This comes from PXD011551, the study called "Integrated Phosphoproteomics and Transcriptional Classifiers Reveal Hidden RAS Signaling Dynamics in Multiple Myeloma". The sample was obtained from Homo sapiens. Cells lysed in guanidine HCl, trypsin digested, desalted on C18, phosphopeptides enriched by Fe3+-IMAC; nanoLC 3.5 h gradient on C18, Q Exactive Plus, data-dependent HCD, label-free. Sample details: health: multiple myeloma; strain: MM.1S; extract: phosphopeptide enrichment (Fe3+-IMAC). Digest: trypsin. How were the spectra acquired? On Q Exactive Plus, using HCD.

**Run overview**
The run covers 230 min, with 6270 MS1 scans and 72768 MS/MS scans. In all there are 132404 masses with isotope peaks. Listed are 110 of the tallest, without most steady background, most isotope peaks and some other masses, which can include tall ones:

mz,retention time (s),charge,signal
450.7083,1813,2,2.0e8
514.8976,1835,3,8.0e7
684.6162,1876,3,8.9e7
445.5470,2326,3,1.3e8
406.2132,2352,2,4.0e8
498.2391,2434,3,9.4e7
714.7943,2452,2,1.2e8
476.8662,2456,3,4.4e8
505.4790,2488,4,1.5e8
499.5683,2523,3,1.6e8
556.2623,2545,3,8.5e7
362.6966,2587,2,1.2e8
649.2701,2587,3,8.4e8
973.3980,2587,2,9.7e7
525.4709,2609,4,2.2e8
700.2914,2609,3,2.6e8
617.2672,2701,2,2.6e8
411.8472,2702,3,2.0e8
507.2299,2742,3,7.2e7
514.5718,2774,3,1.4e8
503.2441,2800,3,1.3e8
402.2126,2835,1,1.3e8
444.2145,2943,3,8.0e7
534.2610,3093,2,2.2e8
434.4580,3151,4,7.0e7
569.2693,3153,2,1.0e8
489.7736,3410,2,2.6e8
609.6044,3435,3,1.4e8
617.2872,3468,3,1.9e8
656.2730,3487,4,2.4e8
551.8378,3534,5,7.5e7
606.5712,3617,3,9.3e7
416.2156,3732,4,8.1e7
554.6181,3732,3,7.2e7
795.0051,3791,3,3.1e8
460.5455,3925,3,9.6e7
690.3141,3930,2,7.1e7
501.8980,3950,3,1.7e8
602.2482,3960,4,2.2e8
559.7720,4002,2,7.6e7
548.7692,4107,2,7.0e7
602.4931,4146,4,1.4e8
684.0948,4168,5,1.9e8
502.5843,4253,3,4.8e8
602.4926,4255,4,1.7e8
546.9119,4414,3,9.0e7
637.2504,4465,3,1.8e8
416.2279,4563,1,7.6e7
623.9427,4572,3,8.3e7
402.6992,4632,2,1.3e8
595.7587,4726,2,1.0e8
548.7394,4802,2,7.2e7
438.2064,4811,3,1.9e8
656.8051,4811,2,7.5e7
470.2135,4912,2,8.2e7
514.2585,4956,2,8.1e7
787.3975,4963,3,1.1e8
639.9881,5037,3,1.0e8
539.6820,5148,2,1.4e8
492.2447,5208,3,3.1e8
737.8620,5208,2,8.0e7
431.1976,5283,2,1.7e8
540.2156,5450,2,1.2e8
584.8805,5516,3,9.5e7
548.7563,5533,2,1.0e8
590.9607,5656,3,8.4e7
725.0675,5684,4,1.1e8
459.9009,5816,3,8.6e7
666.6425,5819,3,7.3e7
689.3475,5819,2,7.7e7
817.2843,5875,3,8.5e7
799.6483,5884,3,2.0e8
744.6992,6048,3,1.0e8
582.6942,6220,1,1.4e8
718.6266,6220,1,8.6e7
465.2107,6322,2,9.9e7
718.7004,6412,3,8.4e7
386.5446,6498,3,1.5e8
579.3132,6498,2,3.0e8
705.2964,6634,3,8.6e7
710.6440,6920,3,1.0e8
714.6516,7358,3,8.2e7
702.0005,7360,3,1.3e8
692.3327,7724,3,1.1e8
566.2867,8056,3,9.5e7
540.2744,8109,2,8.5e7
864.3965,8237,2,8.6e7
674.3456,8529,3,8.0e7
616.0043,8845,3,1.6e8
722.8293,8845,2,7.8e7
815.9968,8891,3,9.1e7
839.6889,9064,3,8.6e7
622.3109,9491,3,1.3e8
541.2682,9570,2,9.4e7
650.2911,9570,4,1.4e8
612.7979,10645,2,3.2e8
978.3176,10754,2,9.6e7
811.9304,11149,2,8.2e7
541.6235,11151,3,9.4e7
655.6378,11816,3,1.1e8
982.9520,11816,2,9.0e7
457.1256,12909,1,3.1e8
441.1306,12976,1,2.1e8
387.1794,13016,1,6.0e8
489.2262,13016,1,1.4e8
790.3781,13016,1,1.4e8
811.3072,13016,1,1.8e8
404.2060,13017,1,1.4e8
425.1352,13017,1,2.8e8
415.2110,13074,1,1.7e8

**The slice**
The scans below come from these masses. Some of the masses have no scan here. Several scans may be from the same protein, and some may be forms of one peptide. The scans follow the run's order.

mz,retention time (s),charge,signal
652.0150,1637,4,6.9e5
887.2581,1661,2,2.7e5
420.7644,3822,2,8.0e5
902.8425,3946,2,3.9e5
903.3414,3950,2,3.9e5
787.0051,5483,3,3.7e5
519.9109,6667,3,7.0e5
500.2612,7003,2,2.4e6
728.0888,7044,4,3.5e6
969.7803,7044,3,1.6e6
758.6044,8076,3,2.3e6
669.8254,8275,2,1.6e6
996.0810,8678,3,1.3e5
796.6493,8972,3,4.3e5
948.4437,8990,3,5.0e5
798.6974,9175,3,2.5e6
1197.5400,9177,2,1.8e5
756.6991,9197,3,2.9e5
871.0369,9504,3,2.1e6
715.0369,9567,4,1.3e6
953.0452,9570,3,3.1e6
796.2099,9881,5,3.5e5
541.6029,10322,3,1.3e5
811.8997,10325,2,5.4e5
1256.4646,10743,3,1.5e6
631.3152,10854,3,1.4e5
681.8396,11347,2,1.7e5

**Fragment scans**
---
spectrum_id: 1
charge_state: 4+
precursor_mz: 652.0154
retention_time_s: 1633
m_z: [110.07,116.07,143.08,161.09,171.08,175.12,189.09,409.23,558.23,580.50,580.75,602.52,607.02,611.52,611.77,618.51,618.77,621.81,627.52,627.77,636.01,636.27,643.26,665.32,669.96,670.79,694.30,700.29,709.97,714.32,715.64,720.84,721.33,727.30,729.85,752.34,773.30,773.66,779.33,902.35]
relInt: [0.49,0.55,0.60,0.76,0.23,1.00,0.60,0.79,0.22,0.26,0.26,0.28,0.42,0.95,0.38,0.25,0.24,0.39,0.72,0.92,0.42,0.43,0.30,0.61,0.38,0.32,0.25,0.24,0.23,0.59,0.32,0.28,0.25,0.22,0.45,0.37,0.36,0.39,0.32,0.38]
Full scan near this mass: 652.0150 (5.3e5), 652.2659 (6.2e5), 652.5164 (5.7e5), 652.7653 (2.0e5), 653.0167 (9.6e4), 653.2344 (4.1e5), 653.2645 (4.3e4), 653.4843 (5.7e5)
Fragment ions:
  175.12 y1
  409.23 y3
  670.79 y10²⁺
  714.32 y11²⁺
  189.09 b2
  773.30 b8
  902.35 b9
  618.77 y9-NH3²⁺
  621.81 y10-H3PO4²⁺
  665.32 y11-H3PO4²⁺
  729.85 y12-H3PO4²⁺
  171.08 b2-H2O
  161.09 a2
  627.52 p-H3PO4⁴⁺
  636.01 p-CH4SO⁴⁺
  110.07 immonium H
  627.77 p-H3PO4⁴⁺ iso1
  636.27 p-CH4SO⁴⁺ iso1
ID: STSSHGTDEM[+15.9949]ESSSYRDRS[+79.9663]PHR
Assignment confidence: 70%
Other contenders: STSSHGTDEM[+15.9949]ESSS[+79.9663]YRDRSPHR, probability 10%; STSSHGTDEM[+15.9949]ESS[+79.9663]SYRDRSPHR, probability 10%
Protein: PHD finger protein 6 (PHF6, Q8IWS0)

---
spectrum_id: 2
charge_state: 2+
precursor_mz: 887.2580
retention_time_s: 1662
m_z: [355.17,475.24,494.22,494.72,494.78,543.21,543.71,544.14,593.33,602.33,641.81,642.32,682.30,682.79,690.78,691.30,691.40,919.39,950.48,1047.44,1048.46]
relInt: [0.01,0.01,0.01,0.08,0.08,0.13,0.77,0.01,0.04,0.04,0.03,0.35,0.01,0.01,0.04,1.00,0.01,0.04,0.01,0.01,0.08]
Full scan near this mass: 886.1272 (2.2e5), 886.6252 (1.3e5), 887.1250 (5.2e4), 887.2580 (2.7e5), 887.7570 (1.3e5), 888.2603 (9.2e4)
Fragment ions: no assignments
ID: no peptide assigned

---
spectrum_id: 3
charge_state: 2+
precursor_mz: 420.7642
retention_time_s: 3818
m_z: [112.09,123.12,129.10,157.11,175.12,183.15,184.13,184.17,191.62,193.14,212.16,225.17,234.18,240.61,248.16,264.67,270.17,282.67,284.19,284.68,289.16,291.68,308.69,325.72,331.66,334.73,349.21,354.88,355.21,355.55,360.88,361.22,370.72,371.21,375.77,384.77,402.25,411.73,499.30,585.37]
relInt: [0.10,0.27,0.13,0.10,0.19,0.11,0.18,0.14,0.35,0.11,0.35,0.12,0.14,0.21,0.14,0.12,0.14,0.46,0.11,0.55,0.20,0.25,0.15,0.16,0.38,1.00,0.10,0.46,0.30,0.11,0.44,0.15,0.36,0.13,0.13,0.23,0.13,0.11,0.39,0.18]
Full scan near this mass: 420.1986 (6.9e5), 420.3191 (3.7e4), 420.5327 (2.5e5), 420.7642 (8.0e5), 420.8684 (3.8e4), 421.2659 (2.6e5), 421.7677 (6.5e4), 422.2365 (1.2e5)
Fragment ions:
  175.12 y1
  289.16 y3
  402.25 y4
  157.11 y1-H2O
  112.09 immonium R-NH3
ID: RKPGIGGR
Assignment confidence: 60%
Other contenders: none
Protein: CD99 antigen-like protein 2 (CD99L2, Q8TCZ2), if the peptide is right

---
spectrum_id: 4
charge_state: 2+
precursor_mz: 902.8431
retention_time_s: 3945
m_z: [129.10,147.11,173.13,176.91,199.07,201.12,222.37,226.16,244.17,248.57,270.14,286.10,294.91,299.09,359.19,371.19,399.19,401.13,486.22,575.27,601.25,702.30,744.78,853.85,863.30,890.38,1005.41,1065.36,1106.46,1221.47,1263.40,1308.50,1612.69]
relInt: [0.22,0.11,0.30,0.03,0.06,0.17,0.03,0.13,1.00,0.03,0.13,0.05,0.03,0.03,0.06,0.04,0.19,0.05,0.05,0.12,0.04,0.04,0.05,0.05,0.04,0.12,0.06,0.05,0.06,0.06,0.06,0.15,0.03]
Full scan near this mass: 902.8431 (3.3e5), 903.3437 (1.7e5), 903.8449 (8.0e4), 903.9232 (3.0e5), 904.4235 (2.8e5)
Fragment ions:
  147.11 y1
  244.17 y2
  359.19 y3
  575.27 y5
  890.38 y8
  1005.41 y9
  1106.46 y10
  1221.47 y11
  1308.50 y12
  201.12 b2
  129.10 y1-H2O
  226.16 y2-H2O
  270.14 b3-H3PO4
  399.19 b4-H3PO4
  486.22 b5-H3PO4
  601.25 b6-H3PO4
  702.30 b7-H3PO4
  173.13 a2
  853.85 p-H3PO4²⁺
ID: SLS[+79.9663]ESDTDSNNSEDPK
Assignment confidence: 95%
Other contenders: none
Protein: Synphilin-1 (SNCAIP, Q9Y6H5)

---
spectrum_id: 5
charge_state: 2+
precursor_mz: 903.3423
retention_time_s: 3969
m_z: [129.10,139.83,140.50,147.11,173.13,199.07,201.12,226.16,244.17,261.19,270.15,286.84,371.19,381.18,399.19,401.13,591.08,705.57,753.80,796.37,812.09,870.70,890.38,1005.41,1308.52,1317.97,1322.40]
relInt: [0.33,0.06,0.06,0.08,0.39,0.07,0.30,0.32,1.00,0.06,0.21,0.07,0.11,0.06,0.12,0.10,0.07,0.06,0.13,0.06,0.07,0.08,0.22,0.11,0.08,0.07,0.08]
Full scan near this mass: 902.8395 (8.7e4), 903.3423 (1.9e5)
Fragment ions:
  147.11 y1
  244.17 y2
  890.38 y8
  1005.41 y9
  1308.52 y12
  201.12 b2
  129.10 y1-H2O
  226.16 y2-H2O
  753.80 y14-H3PO4²⁺
  270.15 b3-H3PO4
  399.19 b4-H3PO4
  173.13 a2
ID: SLS[+79.9663]ESDTDSNNSEDPK with an M+1 precursor
Assignment confidence: 85%
Other contenders: none
Protein: Synphilin-1 (SNCAIP, Q9Y6H5)

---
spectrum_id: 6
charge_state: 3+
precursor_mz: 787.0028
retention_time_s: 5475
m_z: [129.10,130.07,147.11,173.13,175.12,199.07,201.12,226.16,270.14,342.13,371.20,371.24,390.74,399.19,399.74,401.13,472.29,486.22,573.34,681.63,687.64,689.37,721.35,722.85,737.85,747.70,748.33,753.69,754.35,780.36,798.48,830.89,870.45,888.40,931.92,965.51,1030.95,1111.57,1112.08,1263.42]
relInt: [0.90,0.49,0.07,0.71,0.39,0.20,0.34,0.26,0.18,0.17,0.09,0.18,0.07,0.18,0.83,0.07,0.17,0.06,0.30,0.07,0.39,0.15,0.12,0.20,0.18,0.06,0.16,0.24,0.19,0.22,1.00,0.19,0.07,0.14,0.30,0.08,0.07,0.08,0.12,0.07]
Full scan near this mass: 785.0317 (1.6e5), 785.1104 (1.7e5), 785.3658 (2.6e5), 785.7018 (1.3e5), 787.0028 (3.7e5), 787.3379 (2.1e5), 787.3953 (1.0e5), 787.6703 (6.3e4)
Fragment ions:
  175.12 y1
  371.24 y3
  472.29 y4
  573.34 y5
  798.48 y7
  399.74 y7²⁺
  722.85 y13²⁺
  780.36 y14²⁺
  830.89 y15²⁺
  888.40 y16²⁺
  931.92 y17²⁺
  201.12 b2
  390.74 y7-H2O²⁺
  1111.57 y10-H2O
  1030.95 y19-H3PO4²⁺
  270.14 b3-H3PO4
  399.19 b4-H3PO4
  486.22 b5-H3PO4
  173.13 a2
  754.35 p-H3PO4³⁺
  226.16 PK internal
  342.13 EDP internal
ID: SLS[+79.9663]ESDTDSNNSEDPKTTPVR
Assignment confidence: 95%
Other contenders: none
Protein: Synphilin-1 (SNCAIP, Q9Y6H5)

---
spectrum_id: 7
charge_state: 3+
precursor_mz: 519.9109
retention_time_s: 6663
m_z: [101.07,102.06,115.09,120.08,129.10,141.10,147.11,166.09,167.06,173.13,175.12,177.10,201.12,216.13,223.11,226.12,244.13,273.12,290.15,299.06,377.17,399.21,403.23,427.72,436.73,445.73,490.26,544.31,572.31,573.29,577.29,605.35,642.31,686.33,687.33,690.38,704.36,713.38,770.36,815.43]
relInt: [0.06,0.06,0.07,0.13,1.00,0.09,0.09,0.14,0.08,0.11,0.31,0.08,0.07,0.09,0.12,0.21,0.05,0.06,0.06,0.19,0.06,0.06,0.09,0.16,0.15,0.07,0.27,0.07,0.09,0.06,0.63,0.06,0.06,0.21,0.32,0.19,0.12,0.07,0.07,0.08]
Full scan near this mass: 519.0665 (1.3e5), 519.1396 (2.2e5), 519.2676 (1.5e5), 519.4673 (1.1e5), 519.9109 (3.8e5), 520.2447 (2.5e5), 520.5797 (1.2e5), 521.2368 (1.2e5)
Fragment ions:
  175.12 y1
  290.15 y2
  403.23 y3
  490.26 y4
  577.29 y5
  690.38 y6
  201.12 b2
  273.12 y2-NH3
  642.31 b6-H3PO4
  770.36 b7-H3PO4
  173.13 a2
  101.07 immonium Q
  102.06 immonium E
ID: LSKS[+79.9663]DEQLSSLDR
Assignment confidence: 85%
Other contenders: LS[+79.9663]KSDEQLSSLDR, probability 15%
Protein: Rap guanine nucleotide exchange factor 1 (RAPGEF1, Q13905)

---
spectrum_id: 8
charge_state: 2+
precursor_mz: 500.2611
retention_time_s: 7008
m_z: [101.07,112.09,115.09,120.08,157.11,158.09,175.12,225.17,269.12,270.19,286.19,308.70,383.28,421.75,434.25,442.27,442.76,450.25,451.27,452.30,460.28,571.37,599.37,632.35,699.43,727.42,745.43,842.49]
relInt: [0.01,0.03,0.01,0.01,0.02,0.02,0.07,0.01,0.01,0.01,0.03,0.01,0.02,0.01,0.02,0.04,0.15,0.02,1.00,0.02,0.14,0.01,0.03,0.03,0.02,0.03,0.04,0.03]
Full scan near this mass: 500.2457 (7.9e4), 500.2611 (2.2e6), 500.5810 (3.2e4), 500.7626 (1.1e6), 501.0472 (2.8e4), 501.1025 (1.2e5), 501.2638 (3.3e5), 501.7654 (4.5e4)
Fragment ions:
  175.12 y1
  450.25 y3
  270.19 b2
  383.28 b3
  157.11 y1-H2O
  158.09 y1-NH3
  632.35 y5-H3PO4
  745.43 y6-H3PO4
  452.30 b4-H3PO4
  599.37 b5-H3PO4
  727.42 b6-H3PO4
  451.27 p-H3PO4²⁺
  101.07 immonium Q
  112.09 immonium R-NH3
  120.08 immonium F
ID: RLLS[+79.9663]FQR
Assignment confidence: 99%
Other contenders: none
Protein: High affinity 3',5'-cyclic-AMP phosphodiesterase 7A (PDE7A, Q13946) (or a close relative)

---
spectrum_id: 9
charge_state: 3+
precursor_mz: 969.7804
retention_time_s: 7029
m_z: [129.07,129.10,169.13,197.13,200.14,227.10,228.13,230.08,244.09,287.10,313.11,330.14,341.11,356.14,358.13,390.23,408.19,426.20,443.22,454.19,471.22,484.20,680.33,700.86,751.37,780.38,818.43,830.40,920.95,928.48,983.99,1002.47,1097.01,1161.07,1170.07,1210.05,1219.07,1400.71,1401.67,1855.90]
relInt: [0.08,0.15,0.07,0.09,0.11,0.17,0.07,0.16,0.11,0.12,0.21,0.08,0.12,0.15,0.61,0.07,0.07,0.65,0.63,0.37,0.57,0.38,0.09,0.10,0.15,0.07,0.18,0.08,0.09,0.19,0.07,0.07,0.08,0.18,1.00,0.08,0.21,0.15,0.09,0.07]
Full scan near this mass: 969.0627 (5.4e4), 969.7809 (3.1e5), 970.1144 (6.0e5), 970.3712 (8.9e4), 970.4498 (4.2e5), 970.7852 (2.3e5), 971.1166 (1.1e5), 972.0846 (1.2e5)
Fragment ions:
  390.23 y3
  818.43 y7
  1219.07 y22²⁺
  129.07 b2
  244.09 b3
  358.13 b4
  471.22 b5
  129.10 y1-H2O
  1400.71 y13-H3PO4
  700.86 y13-H3PO4²⁺
  830.40 y16-H3PO4²⁺
  928.48 y18-H3PO4²⁺
  1097.01 y20-H2O²⁺
  1170.07 y22-H3PO4²⁺
  1210.05 y22-H2O²⁺
  341.11 b4-NH3
  454.19 b5-NH3
  330.14 a4
  443.22 a5
  169.13 PV-CO internal
  197.13 PV internal
  200.14 NI-CO internal
  227.10 PE internal
  228.13 NI internal
  230.08 DN internal
  287.10 GDN internal
  356.14 PEE internal
  484.20 PEEQ internal
  680.33 PEEQPV internal
ID: AGDNIPEEQPVASTPTTVS[+79.9663]DGENKKDK
Assignment confidence: 65%
Other contenders: AGDNIPEEQPVASTPTT[+79.9663]VSDGENKKDK, probability 10%; AGDNIPEEQPVASTPT[+79.9663]TVSDGENKKDK, probability 10%
Protein: Thioredoxin-related transmembrane protein 2 (TMX2, Q9Y320)

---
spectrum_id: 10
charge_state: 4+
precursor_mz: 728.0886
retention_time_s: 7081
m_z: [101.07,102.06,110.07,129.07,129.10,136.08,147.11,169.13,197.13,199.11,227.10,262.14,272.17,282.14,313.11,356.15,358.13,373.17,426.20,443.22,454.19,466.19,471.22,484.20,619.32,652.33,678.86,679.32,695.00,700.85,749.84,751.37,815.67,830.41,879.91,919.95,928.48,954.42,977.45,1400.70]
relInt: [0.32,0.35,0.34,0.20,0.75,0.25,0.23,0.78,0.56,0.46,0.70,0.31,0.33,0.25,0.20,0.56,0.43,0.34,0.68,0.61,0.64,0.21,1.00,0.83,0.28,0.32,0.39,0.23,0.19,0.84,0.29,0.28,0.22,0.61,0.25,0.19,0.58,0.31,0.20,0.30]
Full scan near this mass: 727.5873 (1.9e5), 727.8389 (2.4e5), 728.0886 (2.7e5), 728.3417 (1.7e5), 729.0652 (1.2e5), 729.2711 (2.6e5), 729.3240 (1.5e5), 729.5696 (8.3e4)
Fragment ions:
  147.11 y1
  262.14 y2
  749.84 y13²⁺
  977.45 y18²⁺
  129.07 b2
  358.13 b4
  471.22 b5
  954.42 b9
  129.10 y1-H2O
  652.33 y12-H3PO4²⁺
  1400.70 y13-H3PO4
  700.85 y13-H3PO4²⁺
  751.37 y14-H3PO4²⁺
  830.41 y16-H3PO4²⁺
  928.48 y18-H3PO4²⁺
  454.19 b5-NH3
  101.07 a2
  443.22 a5
  169.13 PV-CO internal
  197.13 PV internal
  199.11 TP internal
  227.10 PE internal
  356.15 PEE internal
  484.20 PEEQ internal
  102.06 immonium E
ID: AGDNIPEEQPVASTPT[+79.9663]TVSDGENKKDK with an M+2 precursor
Assignment confidence: 35%
Other contenders: AGDNIPEEQPVASTPTT[+79.9663]VSDGENKKDK with an M+2 precursor, probability 30%; AGDNIPEEQPVASTPTTVS[+79.9663]DGENKKDK with an M+2 precursor, probability 20%
Protein: Thioredoxin-related transmembrane protein 2 (TMX2, Q9Y320)

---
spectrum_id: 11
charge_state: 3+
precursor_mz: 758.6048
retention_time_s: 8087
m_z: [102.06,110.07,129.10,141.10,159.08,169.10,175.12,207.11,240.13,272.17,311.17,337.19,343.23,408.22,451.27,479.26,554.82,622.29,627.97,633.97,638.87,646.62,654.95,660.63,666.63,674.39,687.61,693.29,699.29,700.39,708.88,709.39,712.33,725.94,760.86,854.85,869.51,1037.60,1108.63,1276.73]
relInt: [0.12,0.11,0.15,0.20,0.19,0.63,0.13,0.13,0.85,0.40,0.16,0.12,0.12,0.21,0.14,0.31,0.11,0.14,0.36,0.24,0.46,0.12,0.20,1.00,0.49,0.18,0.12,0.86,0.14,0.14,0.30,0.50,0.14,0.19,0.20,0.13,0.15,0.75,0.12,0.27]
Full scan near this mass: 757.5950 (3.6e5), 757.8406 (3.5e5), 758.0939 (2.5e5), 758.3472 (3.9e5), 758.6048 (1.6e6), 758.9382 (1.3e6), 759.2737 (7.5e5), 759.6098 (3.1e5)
Fragment ions: no assignments
ID: not identified

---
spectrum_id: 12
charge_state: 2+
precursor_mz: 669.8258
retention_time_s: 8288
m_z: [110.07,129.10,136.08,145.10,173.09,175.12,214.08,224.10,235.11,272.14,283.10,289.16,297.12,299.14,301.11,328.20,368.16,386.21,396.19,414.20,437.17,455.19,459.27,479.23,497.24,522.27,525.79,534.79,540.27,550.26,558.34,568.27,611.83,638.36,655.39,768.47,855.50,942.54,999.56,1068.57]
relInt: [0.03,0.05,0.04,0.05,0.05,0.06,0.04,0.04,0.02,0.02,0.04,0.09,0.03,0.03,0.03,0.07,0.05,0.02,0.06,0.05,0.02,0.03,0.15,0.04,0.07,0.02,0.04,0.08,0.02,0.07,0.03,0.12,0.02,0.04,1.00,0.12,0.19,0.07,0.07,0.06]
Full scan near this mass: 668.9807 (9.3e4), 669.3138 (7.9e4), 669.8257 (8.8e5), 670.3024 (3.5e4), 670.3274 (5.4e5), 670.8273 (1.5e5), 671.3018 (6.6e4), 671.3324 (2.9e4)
Fragment ions:
  175.12 y1
  289.16 y2
  459.27 y4
  558.34 y5
  655.39 y6
  328.20 y6²⁺
  768.47 y7
  855.50 y8
  942.54 y9
  999.56 y10
  173.09 b2
  272.14 y2-NH3
  638.36 y6-NH3
  1068.57 y11-H3PO4
  534.79 y11-H3PO4²⁺
  299.14 b4-H3PO4
  145.10 a2
ID: ATS[+79.9663]GSSLPVGINR
Assignment confidence: 99%
Other contenders: none
Protein: Rap guanine nucleotide exchange factor 1 (RAPGEF1, Q13905)

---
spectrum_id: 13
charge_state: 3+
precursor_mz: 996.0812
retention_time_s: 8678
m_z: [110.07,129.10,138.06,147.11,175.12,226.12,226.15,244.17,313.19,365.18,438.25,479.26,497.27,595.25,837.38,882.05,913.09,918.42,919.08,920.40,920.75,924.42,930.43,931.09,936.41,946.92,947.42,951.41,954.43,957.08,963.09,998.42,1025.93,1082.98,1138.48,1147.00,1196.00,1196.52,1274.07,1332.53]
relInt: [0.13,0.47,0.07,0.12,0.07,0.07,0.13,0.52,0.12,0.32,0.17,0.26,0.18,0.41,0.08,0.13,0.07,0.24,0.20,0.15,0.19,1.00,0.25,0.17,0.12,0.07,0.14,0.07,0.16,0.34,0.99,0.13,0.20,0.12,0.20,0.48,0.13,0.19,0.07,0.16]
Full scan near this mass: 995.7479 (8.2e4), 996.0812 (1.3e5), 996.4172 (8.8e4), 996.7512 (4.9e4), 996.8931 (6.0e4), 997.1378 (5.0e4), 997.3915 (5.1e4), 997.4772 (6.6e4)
Fragment ions:
  147.11 y1
  244.17 y2
  595.25 y5
  837.38 y7
  438.25 b4
  954.43 b9
  1196.00 b20²⁺
  129.10 y1-H2O
  226.15 y2-H2O
  313.19 y3-H3PO4
  497.27 y5-H3PO4
  936.41 b9-H2O
  1025.93 b18-H3PO4²⁺
  1147.00 b20-H3PO4²⁺
  963.09 p-H3PO4³⁺
  110.07 immonium H
ID: KTAHNSEADLEES[+79.9663]FNEHELEPSS[+79.9663]PK with an M+1 precursor
Assignment confidence: 60%
Other contenders: KTAHNS[+79.9663]EADLEESFNEHELEPSS[+79.9663]PK with an M+1 precursor, probability 30%
Protein: PHD finger protein 6 (PHF6, Q8IWS0)

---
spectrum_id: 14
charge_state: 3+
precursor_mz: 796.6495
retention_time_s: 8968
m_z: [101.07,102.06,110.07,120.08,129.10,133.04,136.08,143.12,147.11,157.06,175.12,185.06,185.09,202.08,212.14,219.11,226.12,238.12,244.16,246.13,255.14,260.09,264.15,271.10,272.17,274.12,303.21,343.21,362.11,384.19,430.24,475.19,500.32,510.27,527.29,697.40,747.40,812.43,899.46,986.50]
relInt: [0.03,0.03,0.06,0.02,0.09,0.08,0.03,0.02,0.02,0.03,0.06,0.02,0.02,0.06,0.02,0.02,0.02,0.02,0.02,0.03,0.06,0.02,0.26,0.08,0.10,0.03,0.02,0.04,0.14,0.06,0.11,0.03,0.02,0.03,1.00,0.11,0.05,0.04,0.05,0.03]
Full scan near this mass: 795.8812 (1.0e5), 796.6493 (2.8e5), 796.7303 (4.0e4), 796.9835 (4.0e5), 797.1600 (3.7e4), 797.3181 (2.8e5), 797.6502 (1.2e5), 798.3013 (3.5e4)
Fragment ions:
  175.12 y1
  272.17 y2
  343.21 y3
  430.24 y4
  527.29 y5
  264.15 y5²⁺
  697.40 y7
  812.43 y8
  899.46 y9
  202.08 b2
  362.11 b3
  475.19 b4
  255.14 y2-NH3
  510.27 y5-NH3
  185.06 b2-NH3
  185.09 PS internal
  246.13 C[+57.0215]L-CO internal
  260.09 SDG internal
  274.12 C[+57.0215]L internal
  101.07 immonium Q
  102.06 immonium E
  133.04 immonium C(cam)
ID: SNC[+57.0215]LGTDEDS[+79.9663]QDSSDGIPSAPR
Assignment confidence: 60%
Other contenders: SNC[+57.0215]LGT[+79.9663]DEDSQDSSDGIPSAPR, probability 20%; SNC[+57.0215]LGTDEDSQDS[+79.9663]SDGIPSAPR, probability 15%
Protein: Histone acetyltransferase KAT5 (KAT5, Q92993)

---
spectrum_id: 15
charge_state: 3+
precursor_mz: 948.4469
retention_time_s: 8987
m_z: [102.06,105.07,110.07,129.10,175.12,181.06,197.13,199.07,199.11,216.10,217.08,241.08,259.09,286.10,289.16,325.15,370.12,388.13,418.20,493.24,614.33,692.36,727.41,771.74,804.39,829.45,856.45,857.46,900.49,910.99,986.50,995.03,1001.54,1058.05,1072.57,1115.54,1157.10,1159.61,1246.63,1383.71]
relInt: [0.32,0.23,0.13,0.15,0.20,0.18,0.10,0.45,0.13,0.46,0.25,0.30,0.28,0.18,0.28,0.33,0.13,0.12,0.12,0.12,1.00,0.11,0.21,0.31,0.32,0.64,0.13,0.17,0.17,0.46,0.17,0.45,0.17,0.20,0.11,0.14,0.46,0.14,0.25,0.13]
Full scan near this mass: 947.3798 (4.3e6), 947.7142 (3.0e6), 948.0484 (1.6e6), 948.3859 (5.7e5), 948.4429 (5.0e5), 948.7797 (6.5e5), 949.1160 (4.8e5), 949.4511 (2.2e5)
Fragment ions:
  175.12 y1
  829.45 y8
  900.49 y9
  1001.54 y10
  1072.57 y11
  1159.61 y12
  1246.63 y13
  1383.71 y14
  910.99 y18²⁺
  995.03 y20²⁺
  217.08 b2
  1058.05 y22-H3PO4²⁺
  1157.10 y24-H3PO4²⁺
  199.07 b2-H2O
  286.10 b3-H2O
  102.06 a1
  197.13 PV internal
  199.11 PT internal
  110.07 immonium H
ID: ESSEPTGS[+79.9663]PAPVIQHSSATAPSNGLSVR
Assignment confidence: 85%
Other contenders: none
Protein: Cyclic AMP-dependent transcription factor ATF-7 (ATF7, P17544)

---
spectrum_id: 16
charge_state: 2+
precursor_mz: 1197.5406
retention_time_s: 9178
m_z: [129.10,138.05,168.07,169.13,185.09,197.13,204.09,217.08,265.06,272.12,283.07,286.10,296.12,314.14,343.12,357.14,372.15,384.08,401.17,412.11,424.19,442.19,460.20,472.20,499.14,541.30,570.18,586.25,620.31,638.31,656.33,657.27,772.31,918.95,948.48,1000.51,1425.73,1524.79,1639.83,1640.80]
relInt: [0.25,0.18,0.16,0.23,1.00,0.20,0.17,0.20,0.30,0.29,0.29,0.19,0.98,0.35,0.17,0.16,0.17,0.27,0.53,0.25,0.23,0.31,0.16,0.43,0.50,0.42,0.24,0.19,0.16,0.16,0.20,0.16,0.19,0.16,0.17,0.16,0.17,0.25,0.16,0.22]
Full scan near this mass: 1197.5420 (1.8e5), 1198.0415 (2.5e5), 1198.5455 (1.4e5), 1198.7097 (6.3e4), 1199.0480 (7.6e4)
Fragment ions:
  283.07 y2
  412.11 y3
  499.14 y4
  570.18 y5
  272.12 b3
  460.20 b5
  656.33 b7
  1000.51 b10
  1425.73 b15
  1524.79 b16
  1639.83 b17
  948.48 b20²⁺
  185.09 y2-H3PO4
  265.06 y2-H2O
  314.14 y3-H3PO4
  401.17 y4-H3PO4
  472.20 y5-H3PO4
  586.25 y6-H3PO4
  772.31 y8-H3PO4
  1640.80 y17-H3PO4
  918.95 y19-H3PO4²⁺
  442.19 b5-H2O
  638.31 b7-H2O
  129.10 a2
  169.13 PV-CO internal
  197.13 PV internal
  217.08 SE internal
  372.15 DANA internal
  384.08 SES[+79.9663] internal
  541.30 PVSEK internal
ID: VGDSTPVSEKPVSAAVDANASES[+79.9663]P
Assignment confidence: 99%
Other contenders: none
Protein: Golgi reassembly-stacking protein 2 (GORASP2, Q9H8Y8)

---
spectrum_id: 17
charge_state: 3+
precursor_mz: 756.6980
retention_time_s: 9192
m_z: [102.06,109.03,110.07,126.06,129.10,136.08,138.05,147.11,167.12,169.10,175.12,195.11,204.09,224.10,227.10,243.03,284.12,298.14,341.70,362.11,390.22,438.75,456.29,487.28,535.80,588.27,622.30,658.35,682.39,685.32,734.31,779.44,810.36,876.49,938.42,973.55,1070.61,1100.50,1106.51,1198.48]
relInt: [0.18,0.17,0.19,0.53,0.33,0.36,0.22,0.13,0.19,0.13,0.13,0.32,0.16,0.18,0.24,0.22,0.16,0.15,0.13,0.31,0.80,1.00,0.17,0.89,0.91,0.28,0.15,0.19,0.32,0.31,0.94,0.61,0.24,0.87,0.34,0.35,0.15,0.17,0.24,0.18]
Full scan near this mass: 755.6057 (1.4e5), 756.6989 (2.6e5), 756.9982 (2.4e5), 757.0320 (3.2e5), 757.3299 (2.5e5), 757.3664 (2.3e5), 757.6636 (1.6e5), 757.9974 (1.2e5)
Fragment ions:
  456.29 y4
  682.39 y6
  341.70 y6²⁺
  779.44 y7
  390.22 y7²⁺
  876.49 y8
  438.75 y8²⁺
  973.55 y9
  487.28 y9²⁺
  535.80 y10²⁺
  1198.48 b10
  1100.50 b10-H3PO4
  167.12 PP-CO internal
  169.10 PA internal
  195.11 PP internal
  227.10 EP internal
  298.14 AEP internal
  102.06 immonium E
  110.07 immonium H
  136.08 immonium Y
ID: YS[+79.9663]TLHTQSAEPPPPPEPARI
Assignment confidence: 40%
Other contenders: YSTLHTQS[+79.9663]AEPPPPPEPARI, probability 20%; YST[+79.9663]LHTQSAEPPPPPEPARI, probability 15%; YSTLHT[+79.9663]QSAEPPPPPEPARI, probability 10%
Protein: CD99 antigen-like protein 2 (CD99L2, Q8TCZ2)

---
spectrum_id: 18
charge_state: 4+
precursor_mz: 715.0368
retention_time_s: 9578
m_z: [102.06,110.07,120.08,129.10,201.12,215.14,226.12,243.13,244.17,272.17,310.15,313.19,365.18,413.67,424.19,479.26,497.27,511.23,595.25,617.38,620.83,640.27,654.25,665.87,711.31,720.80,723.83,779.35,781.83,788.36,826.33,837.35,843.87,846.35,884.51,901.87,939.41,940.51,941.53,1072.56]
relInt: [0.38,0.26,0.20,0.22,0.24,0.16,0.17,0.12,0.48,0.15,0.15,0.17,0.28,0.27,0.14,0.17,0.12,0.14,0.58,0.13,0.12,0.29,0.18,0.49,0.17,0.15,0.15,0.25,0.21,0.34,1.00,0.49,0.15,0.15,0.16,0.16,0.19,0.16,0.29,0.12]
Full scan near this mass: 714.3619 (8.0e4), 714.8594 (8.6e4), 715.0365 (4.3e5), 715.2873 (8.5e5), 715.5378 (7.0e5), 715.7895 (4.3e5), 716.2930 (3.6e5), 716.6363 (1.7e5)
Fragment ions:
  244.17 y2
  595.25 y5
  310.15 b3
  424.19 b4
  511.23 b5
  640.27 b6
  711.31 b7
  826.33 b8
  413.67 b8²⁺
  939.41 b9
  129.10 y1-H2O
  313.19 y3-H3PO4
  497.27 y5-H3PO4
  781.83 y13-H3PO4²⁺
  846.35 y14-H3PO4²⁺
  215.14 LE-CO internal
  243.13 LE internal
  102.06 immonium E
  110.07 immonium H
  120.08 immonium F
ID: TAHNSEADLEES[+79.9663]FNEHELEPSS[+79.9663]PK
Assignment confidence: 95%
Other contenders: none
Protein: PHD finger protein 6 (PHF6, Q8IWS0)

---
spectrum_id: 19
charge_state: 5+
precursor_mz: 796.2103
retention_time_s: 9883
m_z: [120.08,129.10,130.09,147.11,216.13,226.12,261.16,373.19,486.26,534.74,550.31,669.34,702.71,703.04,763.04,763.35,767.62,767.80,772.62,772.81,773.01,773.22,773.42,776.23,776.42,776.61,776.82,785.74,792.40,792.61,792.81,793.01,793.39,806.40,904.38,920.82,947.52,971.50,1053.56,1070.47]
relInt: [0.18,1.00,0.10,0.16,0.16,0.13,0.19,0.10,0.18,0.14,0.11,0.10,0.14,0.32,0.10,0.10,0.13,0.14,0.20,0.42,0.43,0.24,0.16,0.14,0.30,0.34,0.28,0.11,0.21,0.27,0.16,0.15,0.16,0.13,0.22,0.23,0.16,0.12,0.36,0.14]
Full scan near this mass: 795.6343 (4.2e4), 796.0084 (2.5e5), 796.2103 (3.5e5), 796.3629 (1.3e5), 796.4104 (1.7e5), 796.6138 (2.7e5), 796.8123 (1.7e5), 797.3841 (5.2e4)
Fragment ions:
  147.11 y1
  261.16 y2
  947.52 y17²⁺
  1053.56 y19²⁺
  702.71 y19³⁺
  920.82 y26³⁺
  129.10 y1-H2O
  130.09 y1-NH3
  793.39 b8-H3PO4
  1070.47 b10-NH3
  792.40 p-NH3⁵⁺
  226.12 GPA internal
  703.04 y19³⁺ iso1
  792.61 p-NH3⁵⁺ iso1
  792.81 p-NH3⁵⁺ iso2
  793.01 p-NH3⁵⁺ iso3
ID: QGRPS[+79.9663]PTSPVKPSSPASKPDGPAELPLTDREVEILNK with an M+2 precursor
Assignment confidence: 25%
Other contenders: QGRPSPTS[+79.9663]PVKPSSPASKPDGPAELPLTDREVEILNK with an M+2 precursor, probability 25%; QGRPSPTSPVKPSS[+79.9663]PASKPDGPAELPLTDREVEILNK with an M+2 precursor, probability 5%
Protein: Rap guanine nucleotide exchange factor 1 (RAPGEF1, Q13905), if the peptide is right

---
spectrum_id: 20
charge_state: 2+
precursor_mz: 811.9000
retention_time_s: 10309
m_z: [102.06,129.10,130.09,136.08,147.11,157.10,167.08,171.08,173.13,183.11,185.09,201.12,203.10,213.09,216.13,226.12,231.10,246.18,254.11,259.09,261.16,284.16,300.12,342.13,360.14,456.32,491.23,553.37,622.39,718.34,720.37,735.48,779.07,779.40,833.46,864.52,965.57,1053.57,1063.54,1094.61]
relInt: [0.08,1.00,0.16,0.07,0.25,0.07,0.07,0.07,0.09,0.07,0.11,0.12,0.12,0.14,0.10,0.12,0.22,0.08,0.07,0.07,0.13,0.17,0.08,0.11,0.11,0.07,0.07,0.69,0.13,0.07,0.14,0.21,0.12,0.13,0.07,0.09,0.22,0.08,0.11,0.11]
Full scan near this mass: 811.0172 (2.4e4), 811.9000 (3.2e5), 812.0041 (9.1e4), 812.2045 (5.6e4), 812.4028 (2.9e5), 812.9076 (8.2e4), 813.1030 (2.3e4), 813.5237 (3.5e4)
Fragment ions:
  147.11 y1
  246.18 y2
  456.32 y4
  553.37 y5
  720.37 y6
  833.46 y7
  1063.54 y9
  201.12 b2
  129.10 y1-H2O
  130.09 y1-NH3
  622.39 y6-H3PO4
  735.48 y7-H3PO4
  864.52 y8-H3PO4
  965.57 y9-H3PO4
  1094.61 y10-H3PO4
  183.11 b2-H2O
  284.16 b3-H2O
  173.13 a2
  203.10 TE-CO internal
  213.09 TE-H2O internal
  231.10 TE internal
  259.09 EE internal
  342.13 TEE-H2O internal
  360.14 TEE internal
  102.06 immonium E
ID: LSTEETEIS[+79.9663]PPLVK
Assignment confidence: 99%
Other contenders: none
Protein: Synphilin-1 (SNCAIP, Q9Y6H5)

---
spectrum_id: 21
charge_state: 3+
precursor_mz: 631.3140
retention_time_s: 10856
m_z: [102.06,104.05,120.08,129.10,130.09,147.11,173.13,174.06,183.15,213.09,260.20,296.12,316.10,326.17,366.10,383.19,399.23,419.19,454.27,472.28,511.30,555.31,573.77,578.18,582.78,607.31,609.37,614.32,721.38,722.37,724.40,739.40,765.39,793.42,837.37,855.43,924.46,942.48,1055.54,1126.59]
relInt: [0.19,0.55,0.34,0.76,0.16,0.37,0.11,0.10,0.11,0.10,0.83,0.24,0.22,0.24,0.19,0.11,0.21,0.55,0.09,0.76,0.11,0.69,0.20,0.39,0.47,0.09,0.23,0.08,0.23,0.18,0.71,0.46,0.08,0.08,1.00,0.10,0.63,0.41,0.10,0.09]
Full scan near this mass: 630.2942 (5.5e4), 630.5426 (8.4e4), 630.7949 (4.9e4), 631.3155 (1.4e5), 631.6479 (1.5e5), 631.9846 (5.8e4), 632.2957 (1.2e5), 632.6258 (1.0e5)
Fragment ions:
  147.11 y1
  260.20 y2
  472.28 y4
  837.37 y7
  419.19 y7²⁺
  399.23 b5
  609.37 b7
  724.40 b8
  855.43 b9
  942.48 b10
  1055.54 b11
  129.10 y1-H2O
  130.09 y1-NH3
  454.27 y4-H2O
  555.31 y5-H3PO4
  739.40 y7-H3PO4
  924.46 b10-H2O
  213.09 PD internal
  326.17 PLD internal
  366.10 PST[+79.9663] internal
  383.19 GPLD internal
  578.18 PST[+79.9663]PD internal
  104.05 immonium M
ID: KAAAGPLDMSLPST[+79.9663]PDIK
Assignment confidence: 95%
Other contenders: KAAAGPLDMSLPS[+79.9663]TPDIK, probability 5%
Protein: Cyclic AMP-dependent transcription factor ATF-7 (ATF7, P17544)

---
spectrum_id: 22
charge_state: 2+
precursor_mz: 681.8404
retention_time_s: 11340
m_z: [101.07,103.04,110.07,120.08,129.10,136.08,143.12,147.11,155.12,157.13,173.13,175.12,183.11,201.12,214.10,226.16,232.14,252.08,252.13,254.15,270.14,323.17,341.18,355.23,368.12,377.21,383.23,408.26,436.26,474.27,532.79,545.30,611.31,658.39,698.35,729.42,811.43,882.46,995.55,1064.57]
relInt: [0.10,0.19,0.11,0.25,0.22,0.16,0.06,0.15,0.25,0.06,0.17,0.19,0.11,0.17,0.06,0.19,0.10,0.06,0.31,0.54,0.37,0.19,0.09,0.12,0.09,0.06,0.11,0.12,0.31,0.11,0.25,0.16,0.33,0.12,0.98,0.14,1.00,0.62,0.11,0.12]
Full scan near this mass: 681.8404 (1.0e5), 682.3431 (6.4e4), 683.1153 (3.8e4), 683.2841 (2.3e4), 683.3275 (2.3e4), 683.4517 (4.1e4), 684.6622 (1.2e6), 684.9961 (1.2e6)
Fragment ions:
  175.12 y1
  377.21 y3
  611.31 y5
  698.35 y6
  811.43 y7
  882.46 y8
  995.55 y9
  201.12 b2
  368.12 b3
  1064.57 y10-H3PO4
  532.79 y10-H3PO4²⁺
  183.11 b2-H2O
  270.14 b3-H3PO4
  383.23 b4-H3PO4
  173.13 a2
  120.08 immonium F
ID: LSS[+79.9663]LALSSFTTR
Assignment confidence: 98%
Other contenders: none
Protein: Phospholipid-transporting ATPase ID (ATP8B2, P98198)

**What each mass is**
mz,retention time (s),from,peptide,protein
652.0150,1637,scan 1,STSSHGTDEM[+15.9949]ESSSYRDRS[+79.9663]PHR (site uncertain),PHF6
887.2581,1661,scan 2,unknown,-
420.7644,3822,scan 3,RKPGIGGR (uncertain),"CD99L2, if the peptide is right"
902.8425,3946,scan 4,SLS[+79.9663]ESDTDSNNSEDPK,SNCAIP
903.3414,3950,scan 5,SLS[+79.9663]ESDTDSNNSEDPK with an M+1 precursor,SNCAIP
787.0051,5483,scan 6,SLS[+79.9663]ESDTDSNNSEDPKTTPVR,SNCAIP
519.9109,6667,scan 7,LSKS[+79.9663]DEQLSSLDR (site uncertain),RAPGEF1
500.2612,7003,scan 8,RLLS[+79.9663]FQR,PDE7A (or a close relative)
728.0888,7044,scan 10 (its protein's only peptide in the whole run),AGDNIPEEQPVASTPT[+79.9663]TVSDGENKKDK with an M+2 precursor (site uncertain),TMX2 (rests on one peptide)
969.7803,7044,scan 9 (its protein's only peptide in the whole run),AGDNIPEEQPVASTPTTVS[+79.9663]DGENKKDK (site uncertain),TMX2 (rests on one peptide)
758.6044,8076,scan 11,unknown,-
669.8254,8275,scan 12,ATS[+79.9663]GSSLPVGINR,RAPGEF1
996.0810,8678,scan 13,KTAHNSEADLEES[+79.9663]FNEHELEPSS[+79.9663]PK with an M+1 precursor (site uncertain),PHF6
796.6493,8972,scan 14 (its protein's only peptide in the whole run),SNC[+57.0215]LGTDEDS[+79.9663]QDSSDGIPSAPR (site uncertain),KAT5 (rests on one peptide)
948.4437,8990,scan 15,ESSEPTGS[+79.9663]PAPVIQHSSATAPSNGLSVR,ATF7
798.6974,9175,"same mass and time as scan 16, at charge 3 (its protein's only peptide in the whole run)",VGDSTPVSEKPVSAAVDANASES[+79.9663]P,GORASP2 (rests on one peptide)
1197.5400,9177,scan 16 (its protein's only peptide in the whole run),VGDSTPVSEKPVSAAVDANASES[+79.9663]P,GORASP2 (rests on one peptide)
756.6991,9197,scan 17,YS[+79.9663]TLHTQSAEPPPPPEPARI (site uncertain),CD99L2
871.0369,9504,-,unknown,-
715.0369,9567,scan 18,TAHNSEADLEES[+79.9663]FNEHELEPSS[+79.9663]PK,PHF6
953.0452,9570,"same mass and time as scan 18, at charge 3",TAHNSEADLEES[+79.9663]FNEHELEPSS[+79.9663]PK,PHF6
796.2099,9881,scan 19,QGRPS[+79.9663]PTSPVKPSSPASKPDGPAELPLTDREVEILNK with an M+2 precursor (only a guess),"RAPGEF1, if the peptide is right"
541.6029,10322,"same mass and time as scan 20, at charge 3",LSTEETEIS[+79.9663]PPLVK,SNCAIP
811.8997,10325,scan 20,LSTEETEIS[+79.9663]PPLVK,SNCAIP
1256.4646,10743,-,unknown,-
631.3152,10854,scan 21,KAAAGPLDMSLPST[+79.9663]PDIK (site uncertain),ATF7
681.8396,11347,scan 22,LSS[+79.9663]LALSSFTTR,ATP8B2

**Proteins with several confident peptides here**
- Scans 1, 13 and 18: 3 peptides of PHD finger protein 6 (PHF6, Q8IWS0). These scans cover residues 133-157 and 181-202 of its 365 residues.
- Scans 4, 5, 6 and 20: 3 peptides of Synphilin-1 (SNCAIP, Q9Y6H5). These scans cover residues 231-244 and 674-694 of its 919 residues.
- Scans 7 and 12: 2 peptides of Rap guanine nucleotide exchange factor 1 (RAPGEF1, Q13905). These scans cover residues 309-321 and 357-369 of its 1077 residues. Scan 19 may belong here too.
- Scans 15 and 21: 2 peptides of Cyclic AMP-dependent transcription factor ATF-7 (ATF7, P17544). These scans cover residues 88-105 and 416-443 of its 483 residues.